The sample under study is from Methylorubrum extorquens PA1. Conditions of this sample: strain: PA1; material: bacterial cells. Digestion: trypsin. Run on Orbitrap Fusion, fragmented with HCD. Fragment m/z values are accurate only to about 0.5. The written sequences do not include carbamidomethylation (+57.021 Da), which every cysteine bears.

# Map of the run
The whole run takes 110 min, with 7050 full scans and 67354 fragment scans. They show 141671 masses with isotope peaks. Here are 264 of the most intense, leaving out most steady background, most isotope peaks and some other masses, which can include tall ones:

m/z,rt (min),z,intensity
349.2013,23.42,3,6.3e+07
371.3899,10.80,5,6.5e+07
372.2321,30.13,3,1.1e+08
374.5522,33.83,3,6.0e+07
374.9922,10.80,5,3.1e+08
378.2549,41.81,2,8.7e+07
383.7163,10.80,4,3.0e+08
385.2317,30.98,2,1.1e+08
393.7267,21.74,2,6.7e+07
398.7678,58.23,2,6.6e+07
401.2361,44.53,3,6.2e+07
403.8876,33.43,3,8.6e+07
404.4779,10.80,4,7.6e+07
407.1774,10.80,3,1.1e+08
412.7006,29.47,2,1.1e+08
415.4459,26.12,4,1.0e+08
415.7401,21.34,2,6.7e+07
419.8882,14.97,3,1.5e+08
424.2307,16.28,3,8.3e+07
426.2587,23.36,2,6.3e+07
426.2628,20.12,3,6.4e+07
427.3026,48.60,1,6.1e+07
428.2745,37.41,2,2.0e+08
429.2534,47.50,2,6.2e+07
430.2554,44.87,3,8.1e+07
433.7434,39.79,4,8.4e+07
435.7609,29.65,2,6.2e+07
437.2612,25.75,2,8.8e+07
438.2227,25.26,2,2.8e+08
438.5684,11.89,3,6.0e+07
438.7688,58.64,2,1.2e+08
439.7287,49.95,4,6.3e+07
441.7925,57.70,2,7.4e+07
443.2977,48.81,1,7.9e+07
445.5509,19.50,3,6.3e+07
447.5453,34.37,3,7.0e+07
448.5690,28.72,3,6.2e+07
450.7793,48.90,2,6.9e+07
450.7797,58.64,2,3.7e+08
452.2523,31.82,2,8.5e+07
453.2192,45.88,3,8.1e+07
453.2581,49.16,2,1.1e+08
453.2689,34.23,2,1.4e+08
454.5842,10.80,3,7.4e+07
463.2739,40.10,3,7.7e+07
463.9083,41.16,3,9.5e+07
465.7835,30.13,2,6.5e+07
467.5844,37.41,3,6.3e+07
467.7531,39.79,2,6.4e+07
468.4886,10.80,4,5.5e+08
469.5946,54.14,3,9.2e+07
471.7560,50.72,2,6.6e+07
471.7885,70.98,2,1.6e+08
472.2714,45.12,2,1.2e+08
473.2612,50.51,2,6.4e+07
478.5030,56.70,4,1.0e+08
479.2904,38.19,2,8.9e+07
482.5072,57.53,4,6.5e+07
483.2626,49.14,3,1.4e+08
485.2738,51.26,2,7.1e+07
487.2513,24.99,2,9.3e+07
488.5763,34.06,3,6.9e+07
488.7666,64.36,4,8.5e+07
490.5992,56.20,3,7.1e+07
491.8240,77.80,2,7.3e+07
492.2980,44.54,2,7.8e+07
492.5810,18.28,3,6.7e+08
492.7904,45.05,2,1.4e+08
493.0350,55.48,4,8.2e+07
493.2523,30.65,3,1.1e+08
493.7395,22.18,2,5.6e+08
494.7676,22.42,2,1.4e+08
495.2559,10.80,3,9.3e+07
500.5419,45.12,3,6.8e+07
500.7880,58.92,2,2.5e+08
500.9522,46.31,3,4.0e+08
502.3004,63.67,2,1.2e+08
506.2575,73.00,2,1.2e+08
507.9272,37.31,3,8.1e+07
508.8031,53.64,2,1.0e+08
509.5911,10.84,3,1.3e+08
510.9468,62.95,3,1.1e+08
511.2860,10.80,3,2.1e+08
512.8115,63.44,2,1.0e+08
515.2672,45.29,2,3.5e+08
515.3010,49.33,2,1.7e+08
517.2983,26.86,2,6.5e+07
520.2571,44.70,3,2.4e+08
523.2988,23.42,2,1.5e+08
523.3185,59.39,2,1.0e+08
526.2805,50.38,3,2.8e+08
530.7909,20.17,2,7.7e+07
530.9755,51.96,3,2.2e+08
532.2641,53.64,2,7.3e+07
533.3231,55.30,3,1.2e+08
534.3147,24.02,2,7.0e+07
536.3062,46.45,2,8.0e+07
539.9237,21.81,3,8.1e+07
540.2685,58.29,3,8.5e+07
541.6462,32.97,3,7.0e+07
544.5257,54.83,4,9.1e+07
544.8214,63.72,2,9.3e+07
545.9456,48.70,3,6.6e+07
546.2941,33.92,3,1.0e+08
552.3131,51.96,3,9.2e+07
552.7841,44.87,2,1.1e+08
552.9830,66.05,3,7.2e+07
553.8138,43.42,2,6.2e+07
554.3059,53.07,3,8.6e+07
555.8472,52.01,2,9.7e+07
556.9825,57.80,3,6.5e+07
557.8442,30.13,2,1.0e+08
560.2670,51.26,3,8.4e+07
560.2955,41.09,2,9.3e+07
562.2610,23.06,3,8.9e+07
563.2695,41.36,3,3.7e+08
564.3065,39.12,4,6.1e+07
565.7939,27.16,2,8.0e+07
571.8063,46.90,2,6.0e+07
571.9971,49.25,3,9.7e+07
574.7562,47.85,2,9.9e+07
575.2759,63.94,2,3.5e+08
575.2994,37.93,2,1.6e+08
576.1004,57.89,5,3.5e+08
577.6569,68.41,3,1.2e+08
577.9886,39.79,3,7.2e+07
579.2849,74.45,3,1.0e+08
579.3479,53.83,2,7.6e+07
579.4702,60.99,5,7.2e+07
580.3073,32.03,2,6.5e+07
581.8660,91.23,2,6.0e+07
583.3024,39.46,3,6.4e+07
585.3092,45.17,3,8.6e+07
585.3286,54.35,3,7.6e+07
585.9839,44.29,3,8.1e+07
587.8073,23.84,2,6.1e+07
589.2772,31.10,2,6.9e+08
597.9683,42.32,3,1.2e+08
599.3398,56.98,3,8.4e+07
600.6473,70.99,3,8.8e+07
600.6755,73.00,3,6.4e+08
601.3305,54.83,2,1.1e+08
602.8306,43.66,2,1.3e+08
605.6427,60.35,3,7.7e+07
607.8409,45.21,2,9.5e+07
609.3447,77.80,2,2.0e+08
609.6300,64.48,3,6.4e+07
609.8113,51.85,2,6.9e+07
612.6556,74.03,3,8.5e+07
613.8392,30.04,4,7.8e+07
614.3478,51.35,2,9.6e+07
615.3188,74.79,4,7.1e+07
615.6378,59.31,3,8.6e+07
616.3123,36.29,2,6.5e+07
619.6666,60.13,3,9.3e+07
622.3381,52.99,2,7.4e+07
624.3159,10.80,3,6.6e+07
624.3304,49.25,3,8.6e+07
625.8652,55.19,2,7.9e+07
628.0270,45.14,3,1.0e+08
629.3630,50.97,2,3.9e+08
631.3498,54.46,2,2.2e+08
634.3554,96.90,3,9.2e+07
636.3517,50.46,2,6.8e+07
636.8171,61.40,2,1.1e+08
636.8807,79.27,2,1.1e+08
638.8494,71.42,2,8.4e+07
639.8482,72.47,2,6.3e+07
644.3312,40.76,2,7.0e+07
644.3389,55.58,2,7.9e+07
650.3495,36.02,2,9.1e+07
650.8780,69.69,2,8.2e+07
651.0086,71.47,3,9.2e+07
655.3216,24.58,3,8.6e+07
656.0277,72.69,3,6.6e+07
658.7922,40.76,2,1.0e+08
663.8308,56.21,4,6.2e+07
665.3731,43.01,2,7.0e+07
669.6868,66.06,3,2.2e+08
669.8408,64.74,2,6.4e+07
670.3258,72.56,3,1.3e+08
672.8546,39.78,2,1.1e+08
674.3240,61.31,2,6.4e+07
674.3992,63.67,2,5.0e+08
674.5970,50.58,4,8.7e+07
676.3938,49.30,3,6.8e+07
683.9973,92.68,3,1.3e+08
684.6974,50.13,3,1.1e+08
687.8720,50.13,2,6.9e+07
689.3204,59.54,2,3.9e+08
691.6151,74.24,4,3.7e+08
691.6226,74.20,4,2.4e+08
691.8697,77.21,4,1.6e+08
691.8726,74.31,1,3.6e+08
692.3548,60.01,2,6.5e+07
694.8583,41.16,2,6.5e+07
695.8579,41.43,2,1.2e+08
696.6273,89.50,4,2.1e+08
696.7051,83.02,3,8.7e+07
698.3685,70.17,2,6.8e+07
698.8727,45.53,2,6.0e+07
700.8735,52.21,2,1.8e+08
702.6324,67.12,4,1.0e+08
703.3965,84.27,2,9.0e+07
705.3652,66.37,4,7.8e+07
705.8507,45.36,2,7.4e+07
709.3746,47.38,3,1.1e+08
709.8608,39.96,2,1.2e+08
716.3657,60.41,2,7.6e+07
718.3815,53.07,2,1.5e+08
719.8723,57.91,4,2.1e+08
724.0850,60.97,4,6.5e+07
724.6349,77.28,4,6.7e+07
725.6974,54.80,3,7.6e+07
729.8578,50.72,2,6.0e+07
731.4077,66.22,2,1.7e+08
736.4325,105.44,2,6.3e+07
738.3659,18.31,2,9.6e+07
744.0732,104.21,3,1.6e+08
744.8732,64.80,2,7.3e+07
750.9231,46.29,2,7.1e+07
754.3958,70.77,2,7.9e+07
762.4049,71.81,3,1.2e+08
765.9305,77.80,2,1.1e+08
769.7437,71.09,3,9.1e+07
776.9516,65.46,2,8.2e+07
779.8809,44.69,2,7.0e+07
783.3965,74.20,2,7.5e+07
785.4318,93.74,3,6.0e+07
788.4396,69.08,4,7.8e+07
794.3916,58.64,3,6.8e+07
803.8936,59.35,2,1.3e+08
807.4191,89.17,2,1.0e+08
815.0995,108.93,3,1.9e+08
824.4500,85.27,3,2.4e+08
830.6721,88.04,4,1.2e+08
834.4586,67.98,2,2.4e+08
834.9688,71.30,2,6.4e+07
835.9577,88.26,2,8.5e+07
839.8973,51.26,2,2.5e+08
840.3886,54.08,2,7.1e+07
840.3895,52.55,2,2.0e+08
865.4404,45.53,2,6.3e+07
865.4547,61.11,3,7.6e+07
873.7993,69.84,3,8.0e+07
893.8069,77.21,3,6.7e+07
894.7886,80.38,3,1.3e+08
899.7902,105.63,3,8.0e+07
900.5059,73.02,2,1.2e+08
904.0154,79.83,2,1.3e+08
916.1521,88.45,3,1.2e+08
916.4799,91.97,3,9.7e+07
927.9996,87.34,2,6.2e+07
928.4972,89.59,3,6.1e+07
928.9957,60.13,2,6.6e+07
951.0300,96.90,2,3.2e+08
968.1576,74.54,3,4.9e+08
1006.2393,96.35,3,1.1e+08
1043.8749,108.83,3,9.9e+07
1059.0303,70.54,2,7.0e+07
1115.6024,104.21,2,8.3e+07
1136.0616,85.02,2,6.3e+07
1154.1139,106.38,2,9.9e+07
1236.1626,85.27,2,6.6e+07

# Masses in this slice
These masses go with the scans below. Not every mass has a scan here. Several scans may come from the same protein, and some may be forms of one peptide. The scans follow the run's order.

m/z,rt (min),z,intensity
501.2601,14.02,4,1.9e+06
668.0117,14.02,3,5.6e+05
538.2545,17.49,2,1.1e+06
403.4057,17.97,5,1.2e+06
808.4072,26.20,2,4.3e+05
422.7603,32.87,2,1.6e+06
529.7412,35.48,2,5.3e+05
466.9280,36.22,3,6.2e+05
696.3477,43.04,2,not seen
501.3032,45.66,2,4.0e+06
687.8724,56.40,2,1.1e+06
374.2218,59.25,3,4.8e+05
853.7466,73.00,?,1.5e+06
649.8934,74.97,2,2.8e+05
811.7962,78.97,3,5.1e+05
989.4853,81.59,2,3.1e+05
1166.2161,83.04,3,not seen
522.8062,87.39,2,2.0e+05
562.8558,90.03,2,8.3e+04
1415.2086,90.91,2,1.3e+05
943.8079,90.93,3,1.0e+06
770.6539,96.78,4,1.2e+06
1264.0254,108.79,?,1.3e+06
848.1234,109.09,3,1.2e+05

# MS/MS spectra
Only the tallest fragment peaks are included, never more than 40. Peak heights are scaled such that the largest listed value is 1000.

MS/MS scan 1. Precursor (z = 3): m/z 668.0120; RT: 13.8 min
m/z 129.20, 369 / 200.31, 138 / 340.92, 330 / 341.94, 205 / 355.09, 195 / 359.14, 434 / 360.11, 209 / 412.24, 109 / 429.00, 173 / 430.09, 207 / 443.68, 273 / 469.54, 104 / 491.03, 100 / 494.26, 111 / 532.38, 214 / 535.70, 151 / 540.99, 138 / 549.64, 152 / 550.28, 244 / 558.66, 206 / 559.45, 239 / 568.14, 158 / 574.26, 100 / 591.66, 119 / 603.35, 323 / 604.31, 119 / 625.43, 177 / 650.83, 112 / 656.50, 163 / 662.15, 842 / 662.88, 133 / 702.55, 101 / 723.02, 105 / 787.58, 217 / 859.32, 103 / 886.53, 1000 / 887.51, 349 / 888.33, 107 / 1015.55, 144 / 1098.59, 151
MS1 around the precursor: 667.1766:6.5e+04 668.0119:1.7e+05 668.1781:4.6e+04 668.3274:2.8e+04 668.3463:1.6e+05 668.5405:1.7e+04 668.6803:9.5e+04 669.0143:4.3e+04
Fragment annotation: {"886.53": "y(9) or y(17)²⁺", "662.15": "prec-H2O³⁺", "603.35": "y(6)", "443.68": "y(9)²⁺", "532.38": "y(5)", "625.43": "y(18)³⁺", "1098.59": "b(10)-H2O", "1015.55": "y(10)", "604.31": "y(6)+i", "591.66": "y(17)³⁺", "650.83": "b(12)²⁺", "494.26": "b(9)²⁺", "412.24": "b(4)-H2O", "859.32": "b(8)", "702.55": "y(7)", "491.03": "b(14)³⁺"}
Best match: ETAKEQTAKEPSVAQSAAR, probable, 90%

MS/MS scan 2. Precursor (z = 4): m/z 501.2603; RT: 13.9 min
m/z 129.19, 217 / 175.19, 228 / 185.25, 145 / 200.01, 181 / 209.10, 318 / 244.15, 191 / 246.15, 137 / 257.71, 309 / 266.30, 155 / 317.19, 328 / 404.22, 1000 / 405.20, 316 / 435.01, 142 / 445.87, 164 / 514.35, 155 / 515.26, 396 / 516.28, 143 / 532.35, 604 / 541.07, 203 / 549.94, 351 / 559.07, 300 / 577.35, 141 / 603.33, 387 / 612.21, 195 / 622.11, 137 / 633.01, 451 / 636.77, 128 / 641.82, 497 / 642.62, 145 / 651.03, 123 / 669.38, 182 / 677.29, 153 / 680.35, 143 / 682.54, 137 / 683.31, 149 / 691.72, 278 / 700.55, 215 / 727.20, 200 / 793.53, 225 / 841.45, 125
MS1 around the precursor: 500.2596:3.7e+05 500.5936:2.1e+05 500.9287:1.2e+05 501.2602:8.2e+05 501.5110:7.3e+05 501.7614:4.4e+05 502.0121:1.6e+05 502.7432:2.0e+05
Same neutral mass as scan 1, in a different charge state and at about the same time. Recurring here: that scan's b(12)²⁺, y(5) and y(6).
Fragment annotation: {"404.22": "y(4)", "532.35": "y(5)", "641.82": "b(12)-H2O²⁺", "515.26": "y(5)-NH3", "603.33": "y(6)", "549.94": "b(10)-H2O²⁺", "317.19": "y(3)", "405.20": "y(4)+i", "559.07": "b(10)²⁺", "175.19": "y(1)", "700.55": "b(13)²⁺", "669.38": "b(6)-H2O", "514.35": "y(5)-H2O", "516.28": "y(5)-NH3+i", "246.15": "y(2)", "841.45": "b(8)-H2O", "651.03": "b(12)²⁺"}
Best match: ETAKEQTAKEPSVAQSAAR, secure, 99%

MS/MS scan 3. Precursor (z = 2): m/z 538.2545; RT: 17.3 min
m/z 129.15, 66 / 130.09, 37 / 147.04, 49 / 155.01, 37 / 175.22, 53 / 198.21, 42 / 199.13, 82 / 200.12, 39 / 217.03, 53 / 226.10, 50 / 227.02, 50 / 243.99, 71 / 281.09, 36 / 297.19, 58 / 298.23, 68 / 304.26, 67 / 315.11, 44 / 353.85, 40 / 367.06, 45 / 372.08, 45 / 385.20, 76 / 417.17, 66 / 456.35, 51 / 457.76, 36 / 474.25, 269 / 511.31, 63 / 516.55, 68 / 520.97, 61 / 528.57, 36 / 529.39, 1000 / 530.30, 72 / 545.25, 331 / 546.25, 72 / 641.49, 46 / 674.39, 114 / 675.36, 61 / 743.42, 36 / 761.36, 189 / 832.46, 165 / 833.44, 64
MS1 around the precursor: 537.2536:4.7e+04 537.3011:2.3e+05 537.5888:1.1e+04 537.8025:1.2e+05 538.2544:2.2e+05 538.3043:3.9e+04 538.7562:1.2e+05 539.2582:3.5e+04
Fragment annotation: {"529.39": "prec-H2O²⁺", "545.25": "y(5)", "474.25": "y(4)", "761.36": "y(7)", "832.46": "y(8)", "674.39": "y(6)", "385.20": "b(4)-NH3", "546.25": "y(5)+i", "243.99": "b(2)", "298.23": "b(3)-NH3", "304.26": "y(2)", "417.17": "y(3)", "833.44": "y(8)+i", "675.36": "y(6)+i", "297.19": "b(3)-H2O", "175.22": "y(1)", "226.10": "b(2)-H2O", "315.11": "b(3)", "743.42": "y(7)-H2O"}
Best match: QDASEAGIER, secure, 99%

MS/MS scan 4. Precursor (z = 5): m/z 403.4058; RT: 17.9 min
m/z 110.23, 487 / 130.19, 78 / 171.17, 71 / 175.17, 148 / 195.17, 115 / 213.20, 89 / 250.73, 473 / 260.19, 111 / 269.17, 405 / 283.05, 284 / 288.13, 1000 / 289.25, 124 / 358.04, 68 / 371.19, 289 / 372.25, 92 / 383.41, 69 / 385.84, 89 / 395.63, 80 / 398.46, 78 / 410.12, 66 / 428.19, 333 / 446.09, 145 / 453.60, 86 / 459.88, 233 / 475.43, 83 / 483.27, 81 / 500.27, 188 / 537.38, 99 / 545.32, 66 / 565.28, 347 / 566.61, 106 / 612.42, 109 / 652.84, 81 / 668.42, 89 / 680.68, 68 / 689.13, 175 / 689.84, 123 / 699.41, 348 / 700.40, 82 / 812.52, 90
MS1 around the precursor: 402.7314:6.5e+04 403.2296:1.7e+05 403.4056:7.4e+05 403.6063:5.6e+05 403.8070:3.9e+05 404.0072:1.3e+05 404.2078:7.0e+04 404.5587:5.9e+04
Fragment annotation: none
Best match: none found

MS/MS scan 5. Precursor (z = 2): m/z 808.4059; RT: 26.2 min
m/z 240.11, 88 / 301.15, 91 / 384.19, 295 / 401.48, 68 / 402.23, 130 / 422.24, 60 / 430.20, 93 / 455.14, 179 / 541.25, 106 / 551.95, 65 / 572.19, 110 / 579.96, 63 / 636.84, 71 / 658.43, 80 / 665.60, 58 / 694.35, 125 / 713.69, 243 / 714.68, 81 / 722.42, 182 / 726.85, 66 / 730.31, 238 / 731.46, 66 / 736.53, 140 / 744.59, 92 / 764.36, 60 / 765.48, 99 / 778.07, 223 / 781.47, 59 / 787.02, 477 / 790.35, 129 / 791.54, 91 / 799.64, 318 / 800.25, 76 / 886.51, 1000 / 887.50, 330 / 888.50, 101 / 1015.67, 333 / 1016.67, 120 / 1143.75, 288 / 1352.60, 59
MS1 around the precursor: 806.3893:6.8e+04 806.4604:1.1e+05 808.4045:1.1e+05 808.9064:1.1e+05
Fragment annotation: {"886.51": "y(9)", "1015.67": "y(10)", "887.50": "y(9)+i", "799.64": "prec-H2O²⁺", "384.19": "b(3)-H2O", "1143.75": "y(11)", "730.31": "b(6)", "722.42": "y(14)²⁺", "455.14": "b(4)-H2O", "402.23": "b(3)", "1016.67": "y(10)+i", "301.15": "b(2)", "658.43": "y(13)²⁺", "731.46": "b(6)+i", "1352.60": "b(13)-H2O"}
Best match: (+43.01)-EQTAKEPSVAQSAAR, uncertain, 40%

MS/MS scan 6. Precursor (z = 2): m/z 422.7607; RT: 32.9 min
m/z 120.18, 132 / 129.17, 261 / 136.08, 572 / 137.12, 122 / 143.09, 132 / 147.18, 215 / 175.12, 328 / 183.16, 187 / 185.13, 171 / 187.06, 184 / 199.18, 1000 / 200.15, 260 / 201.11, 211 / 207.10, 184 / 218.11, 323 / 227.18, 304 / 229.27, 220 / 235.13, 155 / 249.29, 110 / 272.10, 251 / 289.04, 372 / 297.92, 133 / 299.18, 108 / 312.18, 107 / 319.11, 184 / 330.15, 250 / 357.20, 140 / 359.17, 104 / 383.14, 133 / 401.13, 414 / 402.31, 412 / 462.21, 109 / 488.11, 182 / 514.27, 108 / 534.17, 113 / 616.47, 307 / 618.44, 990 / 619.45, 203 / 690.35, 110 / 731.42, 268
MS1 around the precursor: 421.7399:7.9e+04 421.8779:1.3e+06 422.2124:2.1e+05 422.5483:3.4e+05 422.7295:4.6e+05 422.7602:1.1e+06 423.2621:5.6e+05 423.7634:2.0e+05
Fragment annotation: {"199.18": "a(2)", "618.44": "y(6)", "402.31": "y(4)", "289.04": "y(3)", "218.11": "y(2)", "227.18": "b(2)", "731.42": "y(7)", "129.17": "y(1)-H2O", "147.18": "y(1)", "619.45": "y(6)+i", "514.27": "y(5)-NH3"}
Best match: ILSEIAAK, probable, 95%

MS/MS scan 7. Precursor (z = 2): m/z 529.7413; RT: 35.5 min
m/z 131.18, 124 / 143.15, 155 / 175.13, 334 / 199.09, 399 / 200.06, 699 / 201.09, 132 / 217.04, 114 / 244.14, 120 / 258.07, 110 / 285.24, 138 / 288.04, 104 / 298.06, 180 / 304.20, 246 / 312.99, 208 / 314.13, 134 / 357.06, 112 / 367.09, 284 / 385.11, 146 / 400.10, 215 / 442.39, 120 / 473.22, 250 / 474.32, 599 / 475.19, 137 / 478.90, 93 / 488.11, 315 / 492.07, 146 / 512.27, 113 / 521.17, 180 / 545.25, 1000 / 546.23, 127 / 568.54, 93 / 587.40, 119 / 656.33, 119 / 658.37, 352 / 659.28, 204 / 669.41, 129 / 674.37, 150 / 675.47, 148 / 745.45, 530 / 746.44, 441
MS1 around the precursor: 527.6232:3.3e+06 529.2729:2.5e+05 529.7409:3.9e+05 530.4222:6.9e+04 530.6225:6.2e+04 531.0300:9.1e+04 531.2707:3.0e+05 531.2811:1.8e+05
Compared with scan 3, the neutral mass is about 17.03 Da lighter. Shared peaks include scan 3's y(1), y(2), y(4), y(5) and y(6). Shifted by that mass: scan 3's b(3) to 298.06.
Fragment annotation: {"545.25": "y(5)", "474.32": "y(4)", "199.09": "a(2)", "175.13": "y(1)", "367.09": "b(4)-H2O", "304.20": "y(2)", "298.06": "b(3)", "674.37": "y(6)", "385.11": "b(4)", "475.19": "y(4)+i", "546.23": "y(5)+i", "656.33": "y(6)-H2O", "357.06": "a(4)"}
Best match: (-17.03)-QDASEAGIER, secure, 99%

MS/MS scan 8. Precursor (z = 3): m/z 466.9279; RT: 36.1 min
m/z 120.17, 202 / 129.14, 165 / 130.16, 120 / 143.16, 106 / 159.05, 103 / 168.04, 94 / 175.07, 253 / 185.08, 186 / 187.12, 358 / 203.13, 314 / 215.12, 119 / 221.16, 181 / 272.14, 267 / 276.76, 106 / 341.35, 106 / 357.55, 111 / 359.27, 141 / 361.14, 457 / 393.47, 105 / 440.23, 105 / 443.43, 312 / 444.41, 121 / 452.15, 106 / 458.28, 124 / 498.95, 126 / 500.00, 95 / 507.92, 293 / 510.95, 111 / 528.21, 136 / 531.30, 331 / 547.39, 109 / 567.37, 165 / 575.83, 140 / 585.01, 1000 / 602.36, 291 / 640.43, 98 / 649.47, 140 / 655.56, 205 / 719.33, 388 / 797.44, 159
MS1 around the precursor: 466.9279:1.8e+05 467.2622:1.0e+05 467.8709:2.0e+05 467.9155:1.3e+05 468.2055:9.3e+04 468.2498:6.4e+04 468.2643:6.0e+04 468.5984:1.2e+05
Fragment annotation: {"585.01": "y(11)²⁺", "361.14": "y(3)", "531.30": "y(5)", "203.13": "a(2)", "602.36": "y(6)", "175.07": "y(1)", "797.44": "b(7)", "649.47": "y(12)²⁺", "575.83": "y(11)-H2O²⁺", "528.21": "y(10)²⁺", "510.95": "b(10)-H2O²⁺"}
Best match: TEIRAPEAGIVSR, secure, 99%

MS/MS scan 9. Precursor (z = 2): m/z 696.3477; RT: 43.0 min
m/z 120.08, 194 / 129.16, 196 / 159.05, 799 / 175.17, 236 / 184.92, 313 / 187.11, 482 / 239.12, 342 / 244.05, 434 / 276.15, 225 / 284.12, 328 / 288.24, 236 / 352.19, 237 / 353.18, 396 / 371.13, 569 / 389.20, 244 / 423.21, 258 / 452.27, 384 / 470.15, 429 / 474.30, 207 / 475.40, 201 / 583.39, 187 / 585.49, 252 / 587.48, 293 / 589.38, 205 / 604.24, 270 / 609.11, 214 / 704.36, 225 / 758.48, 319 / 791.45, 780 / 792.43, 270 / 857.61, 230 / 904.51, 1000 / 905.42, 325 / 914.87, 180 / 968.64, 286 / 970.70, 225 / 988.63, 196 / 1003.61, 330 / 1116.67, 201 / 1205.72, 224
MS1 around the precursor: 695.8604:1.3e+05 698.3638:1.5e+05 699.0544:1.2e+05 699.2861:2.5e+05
Fragment annotation: {"904.51": "y(8)", "159.05": "a(2)", "791.45": "y(7)", "187.11": "b(2)", "244.05": "y(2)", "1003.61": "y(9)", "905.42": "y(8)+i", "792.43": "y(7)+i", "389.20": "b(4)", "288.24": "b(3)", "704.36": "y(6)", "1205.72": "y(11)", "474.30": "y(4)", "589.38": "y(5)", "129.16": "y(1)-H2O", "583.39": "b(6)-H2O"}
Best match: SVTTVLSDDTEPK, secure, 99%

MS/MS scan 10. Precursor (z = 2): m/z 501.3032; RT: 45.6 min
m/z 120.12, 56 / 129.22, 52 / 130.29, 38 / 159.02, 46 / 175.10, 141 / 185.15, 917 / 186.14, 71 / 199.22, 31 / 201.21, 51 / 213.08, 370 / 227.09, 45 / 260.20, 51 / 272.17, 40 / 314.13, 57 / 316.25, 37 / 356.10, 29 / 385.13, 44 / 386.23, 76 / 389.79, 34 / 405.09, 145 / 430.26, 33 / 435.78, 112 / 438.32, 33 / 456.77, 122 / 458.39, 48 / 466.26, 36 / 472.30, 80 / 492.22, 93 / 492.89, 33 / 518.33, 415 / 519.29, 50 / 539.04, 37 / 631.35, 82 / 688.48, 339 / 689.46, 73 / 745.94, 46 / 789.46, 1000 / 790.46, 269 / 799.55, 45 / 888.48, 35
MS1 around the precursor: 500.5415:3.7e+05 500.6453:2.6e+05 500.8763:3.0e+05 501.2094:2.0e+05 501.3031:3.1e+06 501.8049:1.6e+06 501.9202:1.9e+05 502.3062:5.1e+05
Fragment annotation: {"789.46": "y(7)", "185.15": "a(2)", "518.33": "y(4)", "213.08": "b(2)", "688.48": "y(6)", "790.46": "y(7)+i", "405.09": "y(3)", "175.10": "y(1)", "435.78": "y(8)-H2O²⁺", "492.22": "prec-H2O²⁺", "631.35": "y(5)", "689.46": "y(6)+i", "314.13": "b(3)", "519.29": "y(4)+i", "799.55": "a(8)", "316.25": "y(5)²⁺", "466.26": "b(5)-H2O", "888.48": "y(8)"}
Best match: LVTGIITER, secure, 99%

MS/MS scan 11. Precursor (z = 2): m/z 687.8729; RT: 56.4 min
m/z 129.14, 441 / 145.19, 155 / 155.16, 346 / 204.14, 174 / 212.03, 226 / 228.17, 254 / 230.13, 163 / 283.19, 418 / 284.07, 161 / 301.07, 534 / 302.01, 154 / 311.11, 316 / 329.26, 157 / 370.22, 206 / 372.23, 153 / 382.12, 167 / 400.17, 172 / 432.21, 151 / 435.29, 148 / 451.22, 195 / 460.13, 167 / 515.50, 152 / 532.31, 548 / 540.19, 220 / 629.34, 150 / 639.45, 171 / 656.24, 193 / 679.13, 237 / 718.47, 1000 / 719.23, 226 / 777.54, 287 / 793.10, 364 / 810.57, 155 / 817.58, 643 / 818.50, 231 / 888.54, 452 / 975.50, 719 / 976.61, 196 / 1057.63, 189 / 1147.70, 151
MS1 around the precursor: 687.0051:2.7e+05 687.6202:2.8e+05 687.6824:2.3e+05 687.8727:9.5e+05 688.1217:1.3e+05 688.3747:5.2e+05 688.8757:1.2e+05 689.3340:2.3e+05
Fragment annotation: {"718.47": "y(6)", "975.50": "y(9)", "817.58": "y(7)", "532.31": "y(4)", "888.54": "y(8)", "129.14": "a(2)", "311.11": "b(4)-H2O", "228.17": "b(3)", "679.13": "prec-H2O²⁺", "818.50": "y(7)+i", "540.19": "b(7)-H2O", "976.61": "y(9)+i", "400.17": "b(5)", "639.45": "b(8)-H2O", "382.12": "b(5)-H2O", "329.26": "b(4)", "372.23": "a(5)", "1147.70": "y(11)", "629.34": "y(13)-H2O²⁺ or a(8)", "435.29": "y(3)"}
Best match: VGATASAVGEPLFR, secure, 99%

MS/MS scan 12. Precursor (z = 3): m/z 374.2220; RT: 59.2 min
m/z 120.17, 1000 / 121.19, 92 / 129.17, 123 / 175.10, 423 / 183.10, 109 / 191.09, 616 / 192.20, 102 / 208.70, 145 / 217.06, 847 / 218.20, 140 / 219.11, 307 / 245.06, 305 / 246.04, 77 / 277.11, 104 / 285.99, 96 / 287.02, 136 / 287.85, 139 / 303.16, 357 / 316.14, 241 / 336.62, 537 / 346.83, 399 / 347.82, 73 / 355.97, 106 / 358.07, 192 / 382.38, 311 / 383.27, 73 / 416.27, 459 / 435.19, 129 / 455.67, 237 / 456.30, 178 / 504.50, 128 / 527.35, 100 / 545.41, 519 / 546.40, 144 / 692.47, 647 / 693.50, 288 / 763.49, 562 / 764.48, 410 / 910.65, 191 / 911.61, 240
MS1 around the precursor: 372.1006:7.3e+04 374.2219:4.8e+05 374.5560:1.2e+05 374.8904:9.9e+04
Fragment annotation: {"120.17": "immonium F", "692.47": "y(5)", "763.49": "y(6)", "336.62": "y(8)³⁺", "545.41": "y(4)", "416.27": "y(3)", "175.10": "y(1)", "346.83": "y(5)²⁺", "303.16": "y(2)", "382.38": "y(6)²⁺", "693.50": "y(5)+i", "455.67": "y(7)²⁺", "358.07": "b(3)", "910.65": "y(7)", "208.70": "y(3)²⁺", "546.40": "y(4)+i", "504.50": "y(8)²⁺", "183.10": "a(2)", "527.35": "y(4)-H2O"}
Best match: LPFAFELKR, secure, 99%

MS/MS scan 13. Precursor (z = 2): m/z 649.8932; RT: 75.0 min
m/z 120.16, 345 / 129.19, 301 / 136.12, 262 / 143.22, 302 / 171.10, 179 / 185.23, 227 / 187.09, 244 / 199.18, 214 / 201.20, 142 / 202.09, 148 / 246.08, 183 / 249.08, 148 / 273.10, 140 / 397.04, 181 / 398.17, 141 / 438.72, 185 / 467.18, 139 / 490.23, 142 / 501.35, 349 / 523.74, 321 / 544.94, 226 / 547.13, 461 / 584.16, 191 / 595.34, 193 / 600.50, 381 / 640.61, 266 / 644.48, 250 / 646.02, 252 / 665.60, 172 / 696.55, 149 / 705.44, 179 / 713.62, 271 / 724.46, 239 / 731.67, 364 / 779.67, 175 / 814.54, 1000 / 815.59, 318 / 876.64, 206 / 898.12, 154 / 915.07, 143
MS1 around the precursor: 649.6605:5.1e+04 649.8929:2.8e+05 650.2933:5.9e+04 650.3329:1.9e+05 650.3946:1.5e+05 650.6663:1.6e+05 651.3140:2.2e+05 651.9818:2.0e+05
Fragment annotation: {"814.54": "y(8)", "600.50": "y(6)", "501.35": "y(5)", "815.59": "y(8)+i", "143.22": "a(2)", "713.62": "y(7)", "246.08": "y(2)", "171.10": "b(2)", "696.55": "y(7)-NH3", "467.18": "b(5)-H2O"}
Best match: VANSLTLVAALAR, secure, 99%

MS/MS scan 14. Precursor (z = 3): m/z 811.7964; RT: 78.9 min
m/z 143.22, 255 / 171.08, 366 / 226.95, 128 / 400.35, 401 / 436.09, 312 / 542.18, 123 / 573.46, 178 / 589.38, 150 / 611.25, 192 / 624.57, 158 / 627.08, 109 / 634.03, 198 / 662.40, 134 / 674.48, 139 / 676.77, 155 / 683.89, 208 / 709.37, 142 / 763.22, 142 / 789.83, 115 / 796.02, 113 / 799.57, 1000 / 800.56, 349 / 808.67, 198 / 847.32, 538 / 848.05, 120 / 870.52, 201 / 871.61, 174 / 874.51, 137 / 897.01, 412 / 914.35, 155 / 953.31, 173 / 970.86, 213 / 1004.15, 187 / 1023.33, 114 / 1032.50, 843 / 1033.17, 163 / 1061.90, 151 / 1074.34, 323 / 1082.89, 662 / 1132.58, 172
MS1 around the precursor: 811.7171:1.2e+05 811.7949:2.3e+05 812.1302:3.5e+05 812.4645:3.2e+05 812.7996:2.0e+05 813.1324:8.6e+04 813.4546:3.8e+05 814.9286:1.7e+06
Fragment annotation: {"799.57": "y(7)", "1032.50": "y(19)²⁺", "1082.89": "y(20)²⁺ or y(10)", "847.32": "y(15)²⁺", "400.35": "y(7)²⁺ or a(5)", "171.08": "b(2)", "800.56": "y(7)+i", "436.09": "y(8)²⁺", "143.22": "a(2)", "870.52": "y(8)", "573.46": "y(5)", "953.31": "y(17)²⁺", "1132.58": "y(21)²⁺", "624.57": "b(7)-H2O", "676.77": "b(13)²⁺", "542.18": "y(10)²⁺", "1023.33": "y(19)-H2O²⁺"}
Best match: AVVTGTLVPRDEILVAPEVEGLR, probable, 90%

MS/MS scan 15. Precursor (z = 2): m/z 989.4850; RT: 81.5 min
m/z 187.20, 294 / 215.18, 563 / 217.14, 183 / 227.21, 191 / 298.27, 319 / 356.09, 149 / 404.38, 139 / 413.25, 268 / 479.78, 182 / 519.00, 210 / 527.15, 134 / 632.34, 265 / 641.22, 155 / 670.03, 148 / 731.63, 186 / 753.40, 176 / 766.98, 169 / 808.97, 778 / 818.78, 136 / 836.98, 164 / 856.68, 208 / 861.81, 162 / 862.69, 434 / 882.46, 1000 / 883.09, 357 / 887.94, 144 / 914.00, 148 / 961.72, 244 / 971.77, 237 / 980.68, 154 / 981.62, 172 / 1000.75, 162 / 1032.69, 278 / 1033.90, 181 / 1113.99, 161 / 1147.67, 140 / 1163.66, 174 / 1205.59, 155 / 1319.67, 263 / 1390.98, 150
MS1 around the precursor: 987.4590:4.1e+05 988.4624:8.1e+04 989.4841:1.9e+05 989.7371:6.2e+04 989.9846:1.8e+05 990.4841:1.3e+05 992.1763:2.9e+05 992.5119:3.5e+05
Fragment annotation: {"882.46": "y(16)²⁺", "808.97": "y(15)²⁺", "215.18": "b(2)", "862.69": "y(7)", "187.20": "a(2)", "1032.69": "y(9)", "632.34": "y(5)", "1319.67": "y(12)", "961.72": "y(8)", "731.63": "y(6)", "641.22": "b(6)-H2O", "980.68": "prec-H2O²⁺", "1390.98": "y(13)", "1147.67": "y(10)", "404.38": "y(3)"}
Best match: TIFPEADGDAVMVIDQTR, secure, 99%

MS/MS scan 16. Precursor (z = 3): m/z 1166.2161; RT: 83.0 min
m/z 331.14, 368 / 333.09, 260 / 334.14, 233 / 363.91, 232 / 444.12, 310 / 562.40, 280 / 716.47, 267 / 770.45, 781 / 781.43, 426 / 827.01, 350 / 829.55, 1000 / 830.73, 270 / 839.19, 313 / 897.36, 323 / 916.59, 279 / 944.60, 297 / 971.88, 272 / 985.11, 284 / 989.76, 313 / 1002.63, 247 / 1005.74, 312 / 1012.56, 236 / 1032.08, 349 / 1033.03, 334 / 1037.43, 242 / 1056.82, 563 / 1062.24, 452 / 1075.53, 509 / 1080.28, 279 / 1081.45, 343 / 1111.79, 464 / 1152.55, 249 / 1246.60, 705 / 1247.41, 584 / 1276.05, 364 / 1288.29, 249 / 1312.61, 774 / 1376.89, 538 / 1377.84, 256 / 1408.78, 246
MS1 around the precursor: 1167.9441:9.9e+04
Fragment annotation: none
Best match: no peptide assigned

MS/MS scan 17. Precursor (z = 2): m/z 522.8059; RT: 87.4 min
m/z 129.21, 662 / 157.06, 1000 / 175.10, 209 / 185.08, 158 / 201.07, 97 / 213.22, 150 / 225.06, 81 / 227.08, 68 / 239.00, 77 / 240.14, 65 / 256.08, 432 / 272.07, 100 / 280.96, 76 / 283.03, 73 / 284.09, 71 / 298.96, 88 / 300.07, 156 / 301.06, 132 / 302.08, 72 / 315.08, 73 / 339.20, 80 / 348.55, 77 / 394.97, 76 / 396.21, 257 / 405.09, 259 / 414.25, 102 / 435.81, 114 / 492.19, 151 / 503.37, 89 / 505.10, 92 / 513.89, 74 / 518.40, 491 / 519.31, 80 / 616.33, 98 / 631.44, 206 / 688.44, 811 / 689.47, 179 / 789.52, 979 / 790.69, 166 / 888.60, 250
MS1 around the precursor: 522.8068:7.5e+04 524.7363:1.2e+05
Relative to scan 10, the neutral mass is about 43.01 Da heavier. The peaks in common include scan 10's y(1), y(3), y(4), y(5), y(6), y(7) and y(8). Moved by the same mass: scan 10's b(2) to 256.08.
Fragment annotation: {"157.06": "b(1)", "789.52": "y(7)", "688.44": "y(6)", "129.21": "a(1)", "518.40": "y(4)", "256.08": "b(2)", "405.09": "y(3)", "396.21": "b(4)-H2O", "888.60": "y(8)", "175.10": "y(1)", "631.44": "y(5)", "689.47": "y(6)+i", "790.69": "y(7)+i", "414.25": "b(4)", "519.31": "y(4)+i", "339.20": "b(3)-H2O", "513.89": "prec-H2O²⁺"}
Best match: (+43.01)-LVTGIITER, probable, 85%

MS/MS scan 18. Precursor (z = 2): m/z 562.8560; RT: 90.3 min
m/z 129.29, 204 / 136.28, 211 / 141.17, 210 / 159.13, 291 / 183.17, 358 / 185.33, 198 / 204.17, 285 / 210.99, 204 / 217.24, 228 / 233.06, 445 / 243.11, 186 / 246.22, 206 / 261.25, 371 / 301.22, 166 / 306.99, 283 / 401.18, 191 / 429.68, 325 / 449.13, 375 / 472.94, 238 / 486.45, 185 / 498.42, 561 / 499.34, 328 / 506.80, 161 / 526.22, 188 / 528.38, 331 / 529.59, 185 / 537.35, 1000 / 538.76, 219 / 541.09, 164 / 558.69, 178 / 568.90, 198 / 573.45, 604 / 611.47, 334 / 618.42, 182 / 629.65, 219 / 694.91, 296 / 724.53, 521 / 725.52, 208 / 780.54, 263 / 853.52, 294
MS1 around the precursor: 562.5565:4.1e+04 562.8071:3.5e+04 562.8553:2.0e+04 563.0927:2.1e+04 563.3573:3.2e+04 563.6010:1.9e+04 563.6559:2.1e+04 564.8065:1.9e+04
Fragment annotation: {"498.42": "y(4)", "724.53": "y(6)", "611.47": "y(5)", "853.52": "y(7)", "159.13": "b(2)", "141.17": "b(2)-H2O", "725.52": "y(6)+i", "401.18": "b(4) or y(3)"}
Best match: TGLELLPLLR, secure, 99%

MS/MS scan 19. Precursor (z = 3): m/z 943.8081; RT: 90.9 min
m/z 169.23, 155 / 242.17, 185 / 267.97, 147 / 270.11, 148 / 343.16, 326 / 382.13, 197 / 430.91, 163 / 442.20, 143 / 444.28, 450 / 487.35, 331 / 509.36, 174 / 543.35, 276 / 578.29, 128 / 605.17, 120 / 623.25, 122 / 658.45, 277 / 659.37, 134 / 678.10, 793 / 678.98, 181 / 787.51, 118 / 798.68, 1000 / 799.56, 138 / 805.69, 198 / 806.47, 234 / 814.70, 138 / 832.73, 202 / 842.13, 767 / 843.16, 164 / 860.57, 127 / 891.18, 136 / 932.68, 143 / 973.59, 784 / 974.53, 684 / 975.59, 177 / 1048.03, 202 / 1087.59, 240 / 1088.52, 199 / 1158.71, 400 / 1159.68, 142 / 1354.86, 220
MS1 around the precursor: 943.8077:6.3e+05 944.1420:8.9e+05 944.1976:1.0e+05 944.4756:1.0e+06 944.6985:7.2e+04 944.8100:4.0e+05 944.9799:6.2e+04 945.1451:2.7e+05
Fragment annotation: {"798.68": "y(16)²⁺", "678.10": "y(13)²⁺ or b(7)", "973.59": "y(9)", "842.13": "y(17)²⁺", "444.28": "y(4)", "1158.71": "y(11)", "487.35": "y(9)²⁺", "343.16": "y(3)", "658.45": "y(6)", "543.35": "y(5)", "1087.59": "y(10)", "1354.86": "y(13)", "1088.52": "y(10)+i", "805.69": "y(7)", "442.20": "b(5)-H2O", "1159.68": "y(11)+i", "659.37": "y(6)+i"}
Best match: TDDGAFATVAVVSPGSPVANPAFDVTPAR, probable, 90%

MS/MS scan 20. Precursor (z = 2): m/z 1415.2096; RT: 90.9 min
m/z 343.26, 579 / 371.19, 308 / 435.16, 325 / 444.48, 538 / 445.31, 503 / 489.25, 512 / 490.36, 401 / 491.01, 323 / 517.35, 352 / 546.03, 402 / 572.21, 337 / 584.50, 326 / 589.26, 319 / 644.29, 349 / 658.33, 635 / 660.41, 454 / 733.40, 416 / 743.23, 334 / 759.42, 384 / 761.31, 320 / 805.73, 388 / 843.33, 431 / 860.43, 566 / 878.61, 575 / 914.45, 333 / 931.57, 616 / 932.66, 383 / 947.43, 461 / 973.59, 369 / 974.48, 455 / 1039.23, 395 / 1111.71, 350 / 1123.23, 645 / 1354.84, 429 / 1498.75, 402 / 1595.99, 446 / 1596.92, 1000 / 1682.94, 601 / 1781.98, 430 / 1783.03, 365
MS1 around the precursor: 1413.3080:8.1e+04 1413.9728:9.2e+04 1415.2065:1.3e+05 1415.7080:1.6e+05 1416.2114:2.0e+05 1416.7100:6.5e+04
Same neutral mass as scan 19, in a different charge state and at about the same time. The peaks in common include scan 19's y(3), y(4), y(6), y(7), y(9) and y(13).
Fragment annotation: {"658.33": "y(6)", "931.57": "b(10)-H2O", "1682.94": "y(17)", "343.26": "y(3)", "878.61": "b(9)", "860.43": "b(9)-H2O", "444.48": "y(4)", "660.41": "b(7)-H2O", "1595.99": "y(16)", "1781.98": "y(18)", "1354.84": "y(13)", "1498.75": "y(15)", "805.73": "y(7)", "932.66": "b(10)-H2O+i", "973.59": "y(9)", "1783.03": "y(18)+i", "761.31": "b(8)-H2O", "589.26": "b(6)-H2O", "371.19": "b(4)-H2O"}
Best match: TDDGAFATVAVVSPGSPVANPAFDVTPAR, probable, 90%

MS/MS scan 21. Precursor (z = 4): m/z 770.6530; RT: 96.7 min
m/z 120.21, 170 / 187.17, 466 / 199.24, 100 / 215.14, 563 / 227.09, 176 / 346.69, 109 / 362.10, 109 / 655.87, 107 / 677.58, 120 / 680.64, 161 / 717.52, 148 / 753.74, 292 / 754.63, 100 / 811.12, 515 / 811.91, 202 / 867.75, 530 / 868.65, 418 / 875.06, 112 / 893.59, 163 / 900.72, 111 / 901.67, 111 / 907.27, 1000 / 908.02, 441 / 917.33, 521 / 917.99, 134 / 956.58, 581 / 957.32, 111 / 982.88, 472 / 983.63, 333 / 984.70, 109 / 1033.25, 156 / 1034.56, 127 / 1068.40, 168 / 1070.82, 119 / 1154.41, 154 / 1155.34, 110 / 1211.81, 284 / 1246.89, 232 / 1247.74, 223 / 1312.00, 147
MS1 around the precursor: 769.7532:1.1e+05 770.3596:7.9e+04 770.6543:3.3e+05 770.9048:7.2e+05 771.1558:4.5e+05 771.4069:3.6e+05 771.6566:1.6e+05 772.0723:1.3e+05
Fragment annotation: {"907.27": "y(24)³⁺", "215.14": "b(2)", "867.75": "y(14)²⁺", "917.33": "y(15)²⁺", "811.12": "y(13)²⁺", "982.88": "y(16)²⁺", "187.17": "a(2)", "908.02": "y(15)-H2O²⁺", "753.74": "y(12)²⁺", "1246.89": "y(22)²⁺", "120.21": "immonium F", "893.59": "b(17)-H2O²⁺ or y(7)-NH3", "346.69": "y(5)²⁺", "362.10": "b(3)"}
Best match: TIFPEADGDAVMVIDQTRLPFAFELKR, probable, 90%

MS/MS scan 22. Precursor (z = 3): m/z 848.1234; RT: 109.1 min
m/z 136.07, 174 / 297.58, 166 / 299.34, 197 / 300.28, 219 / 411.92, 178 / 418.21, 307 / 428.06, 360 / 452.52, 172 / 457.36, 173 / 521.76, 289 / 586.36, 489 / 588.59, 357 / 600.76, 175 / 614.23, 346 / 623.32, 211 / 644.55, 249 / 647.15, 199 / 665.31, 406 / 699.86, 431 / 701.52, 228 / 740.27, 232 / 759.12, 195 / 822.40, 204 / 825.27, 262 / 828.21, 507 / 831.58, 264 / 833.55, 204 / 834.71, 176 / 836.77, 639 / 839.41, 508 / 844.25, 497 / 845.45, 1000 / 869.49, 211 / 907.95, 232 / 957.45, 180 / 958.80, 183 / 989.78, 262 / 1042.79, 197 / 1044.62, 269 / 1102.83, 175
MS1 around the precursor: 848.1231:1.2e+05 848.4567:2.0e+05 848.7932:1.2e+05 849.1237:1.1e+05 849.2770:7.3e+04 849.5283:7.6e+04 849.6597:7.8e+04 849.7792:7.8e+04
Fragment annotation: {"588.59": "y(6)", "418.21": "y(4)", "701.52": "y(7)", "958.80": "y(10)", "1102.83": "y(12)", "136.07": "immonium Y"}
Best match: EGVAVPLAAVLYAADGSASVLAVADGR, probable, 90%

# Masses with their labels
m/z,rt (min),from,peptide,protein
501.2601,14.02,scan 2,ETAKEQTAKEPSVAQSAAR,Uncharacterized protein (A0A1S1P399)
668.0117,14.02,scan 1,ETAKEQTAKEPSVAQSAAR,Uncharacterized protein (A0A1S1P399)
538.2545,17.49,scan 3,QDASEAGIER,mtnA
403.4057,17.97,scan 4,unknown,-
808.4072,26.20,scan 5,(+43.01)-EQTAKEPSVAQSAAR (only a guess),"Uncharacterized protein (A0A1S1P399), if the peptide is right"
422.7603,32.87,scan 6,ILSEIAAK,mtnA
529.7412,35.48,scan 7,(-17.03)-QDASEAGIER,mtnA
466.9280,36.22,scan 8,TEIRAPEAGIVSR,Efflux RND transporter periplasmic adaptor subunit (A0AAX3WEE2)
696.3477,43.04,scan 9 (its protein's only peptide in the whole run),SVTTVLSDDTEPK,Binding-protein-dependent transport systems inner membrane component (B7KZ43) (rests on one peptide)
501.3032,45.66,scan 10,LVTGIITER,mtnA
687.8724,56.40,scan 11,VGATASAVGEPLFR,Efflux RND transporter periplasmic adaptor subunit (A0AAX3WEE2)
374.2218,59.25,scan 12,LPFAFELKR,mtnA
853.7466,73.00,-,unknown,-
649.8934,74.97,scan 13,VANSLTLVAALAR,histidine kinase (A0A1S1P8N6)
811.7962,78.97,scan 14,AVVTGTLVPRDEILVAPEVEGLR,Efflux RND transporter periplasmic adaptor subunit (A0AAX3WEE2)
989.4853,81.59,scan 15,TIFPEADGDAVMVIDQTR,mtnA
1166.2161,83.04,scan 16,unknown,-
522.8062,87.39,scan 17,(+43.01)-LVTGIITER,mtnA
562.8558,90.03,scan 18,TGLELLPLLR,histidine kinase (A0A1S1P8N6)
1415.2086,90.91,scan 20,TDDGAFATVAVVSPGSPVANPAFDVTPAR,mtnA
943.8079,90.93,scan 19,TDDGAFATVAVVSPGSPVANPAFDVTPAR,mtnA
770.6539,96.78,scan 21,TIFPEADGDAVMVIDQTRLPFAFELKR,mtnA
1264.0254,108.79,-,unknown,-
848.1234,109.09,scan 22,EGVAVPLAAVLYAADGSASVLAVADGR,Efflux RND transporter periplasmic adaptor subunit (A0AAX3WEE2)

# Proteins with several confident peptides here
- Scans 3, 6, 7, 10, 12, 15, 17, 19, 20 and 21: 7 peptides of Methylthioribose-1-phosphate isomerase (mtnA, B7KZ66, Methylorubrum extorquens). These scans cover residues 10-36, 72-81, 144-151 and 307-344 of its 365 residues.
- Scans 8, 11, 14 and 22: 4 peptides of Efflux RND transporter periplasmic adaptor subunit (KEC54_22110, A0AAX3WEE2, Methylorubrum extorquens). These scans cover residues 59-81, 208-220, 225-238 and 321-347 of its 402 residues.
- Scans 13 and 18: 2 peptides of histidine kinase (BK022_04155, A0A1S1P8N6, Methylorubrum extorquens). These scans cover residues 66-75 and 161-173 of its 348 residues.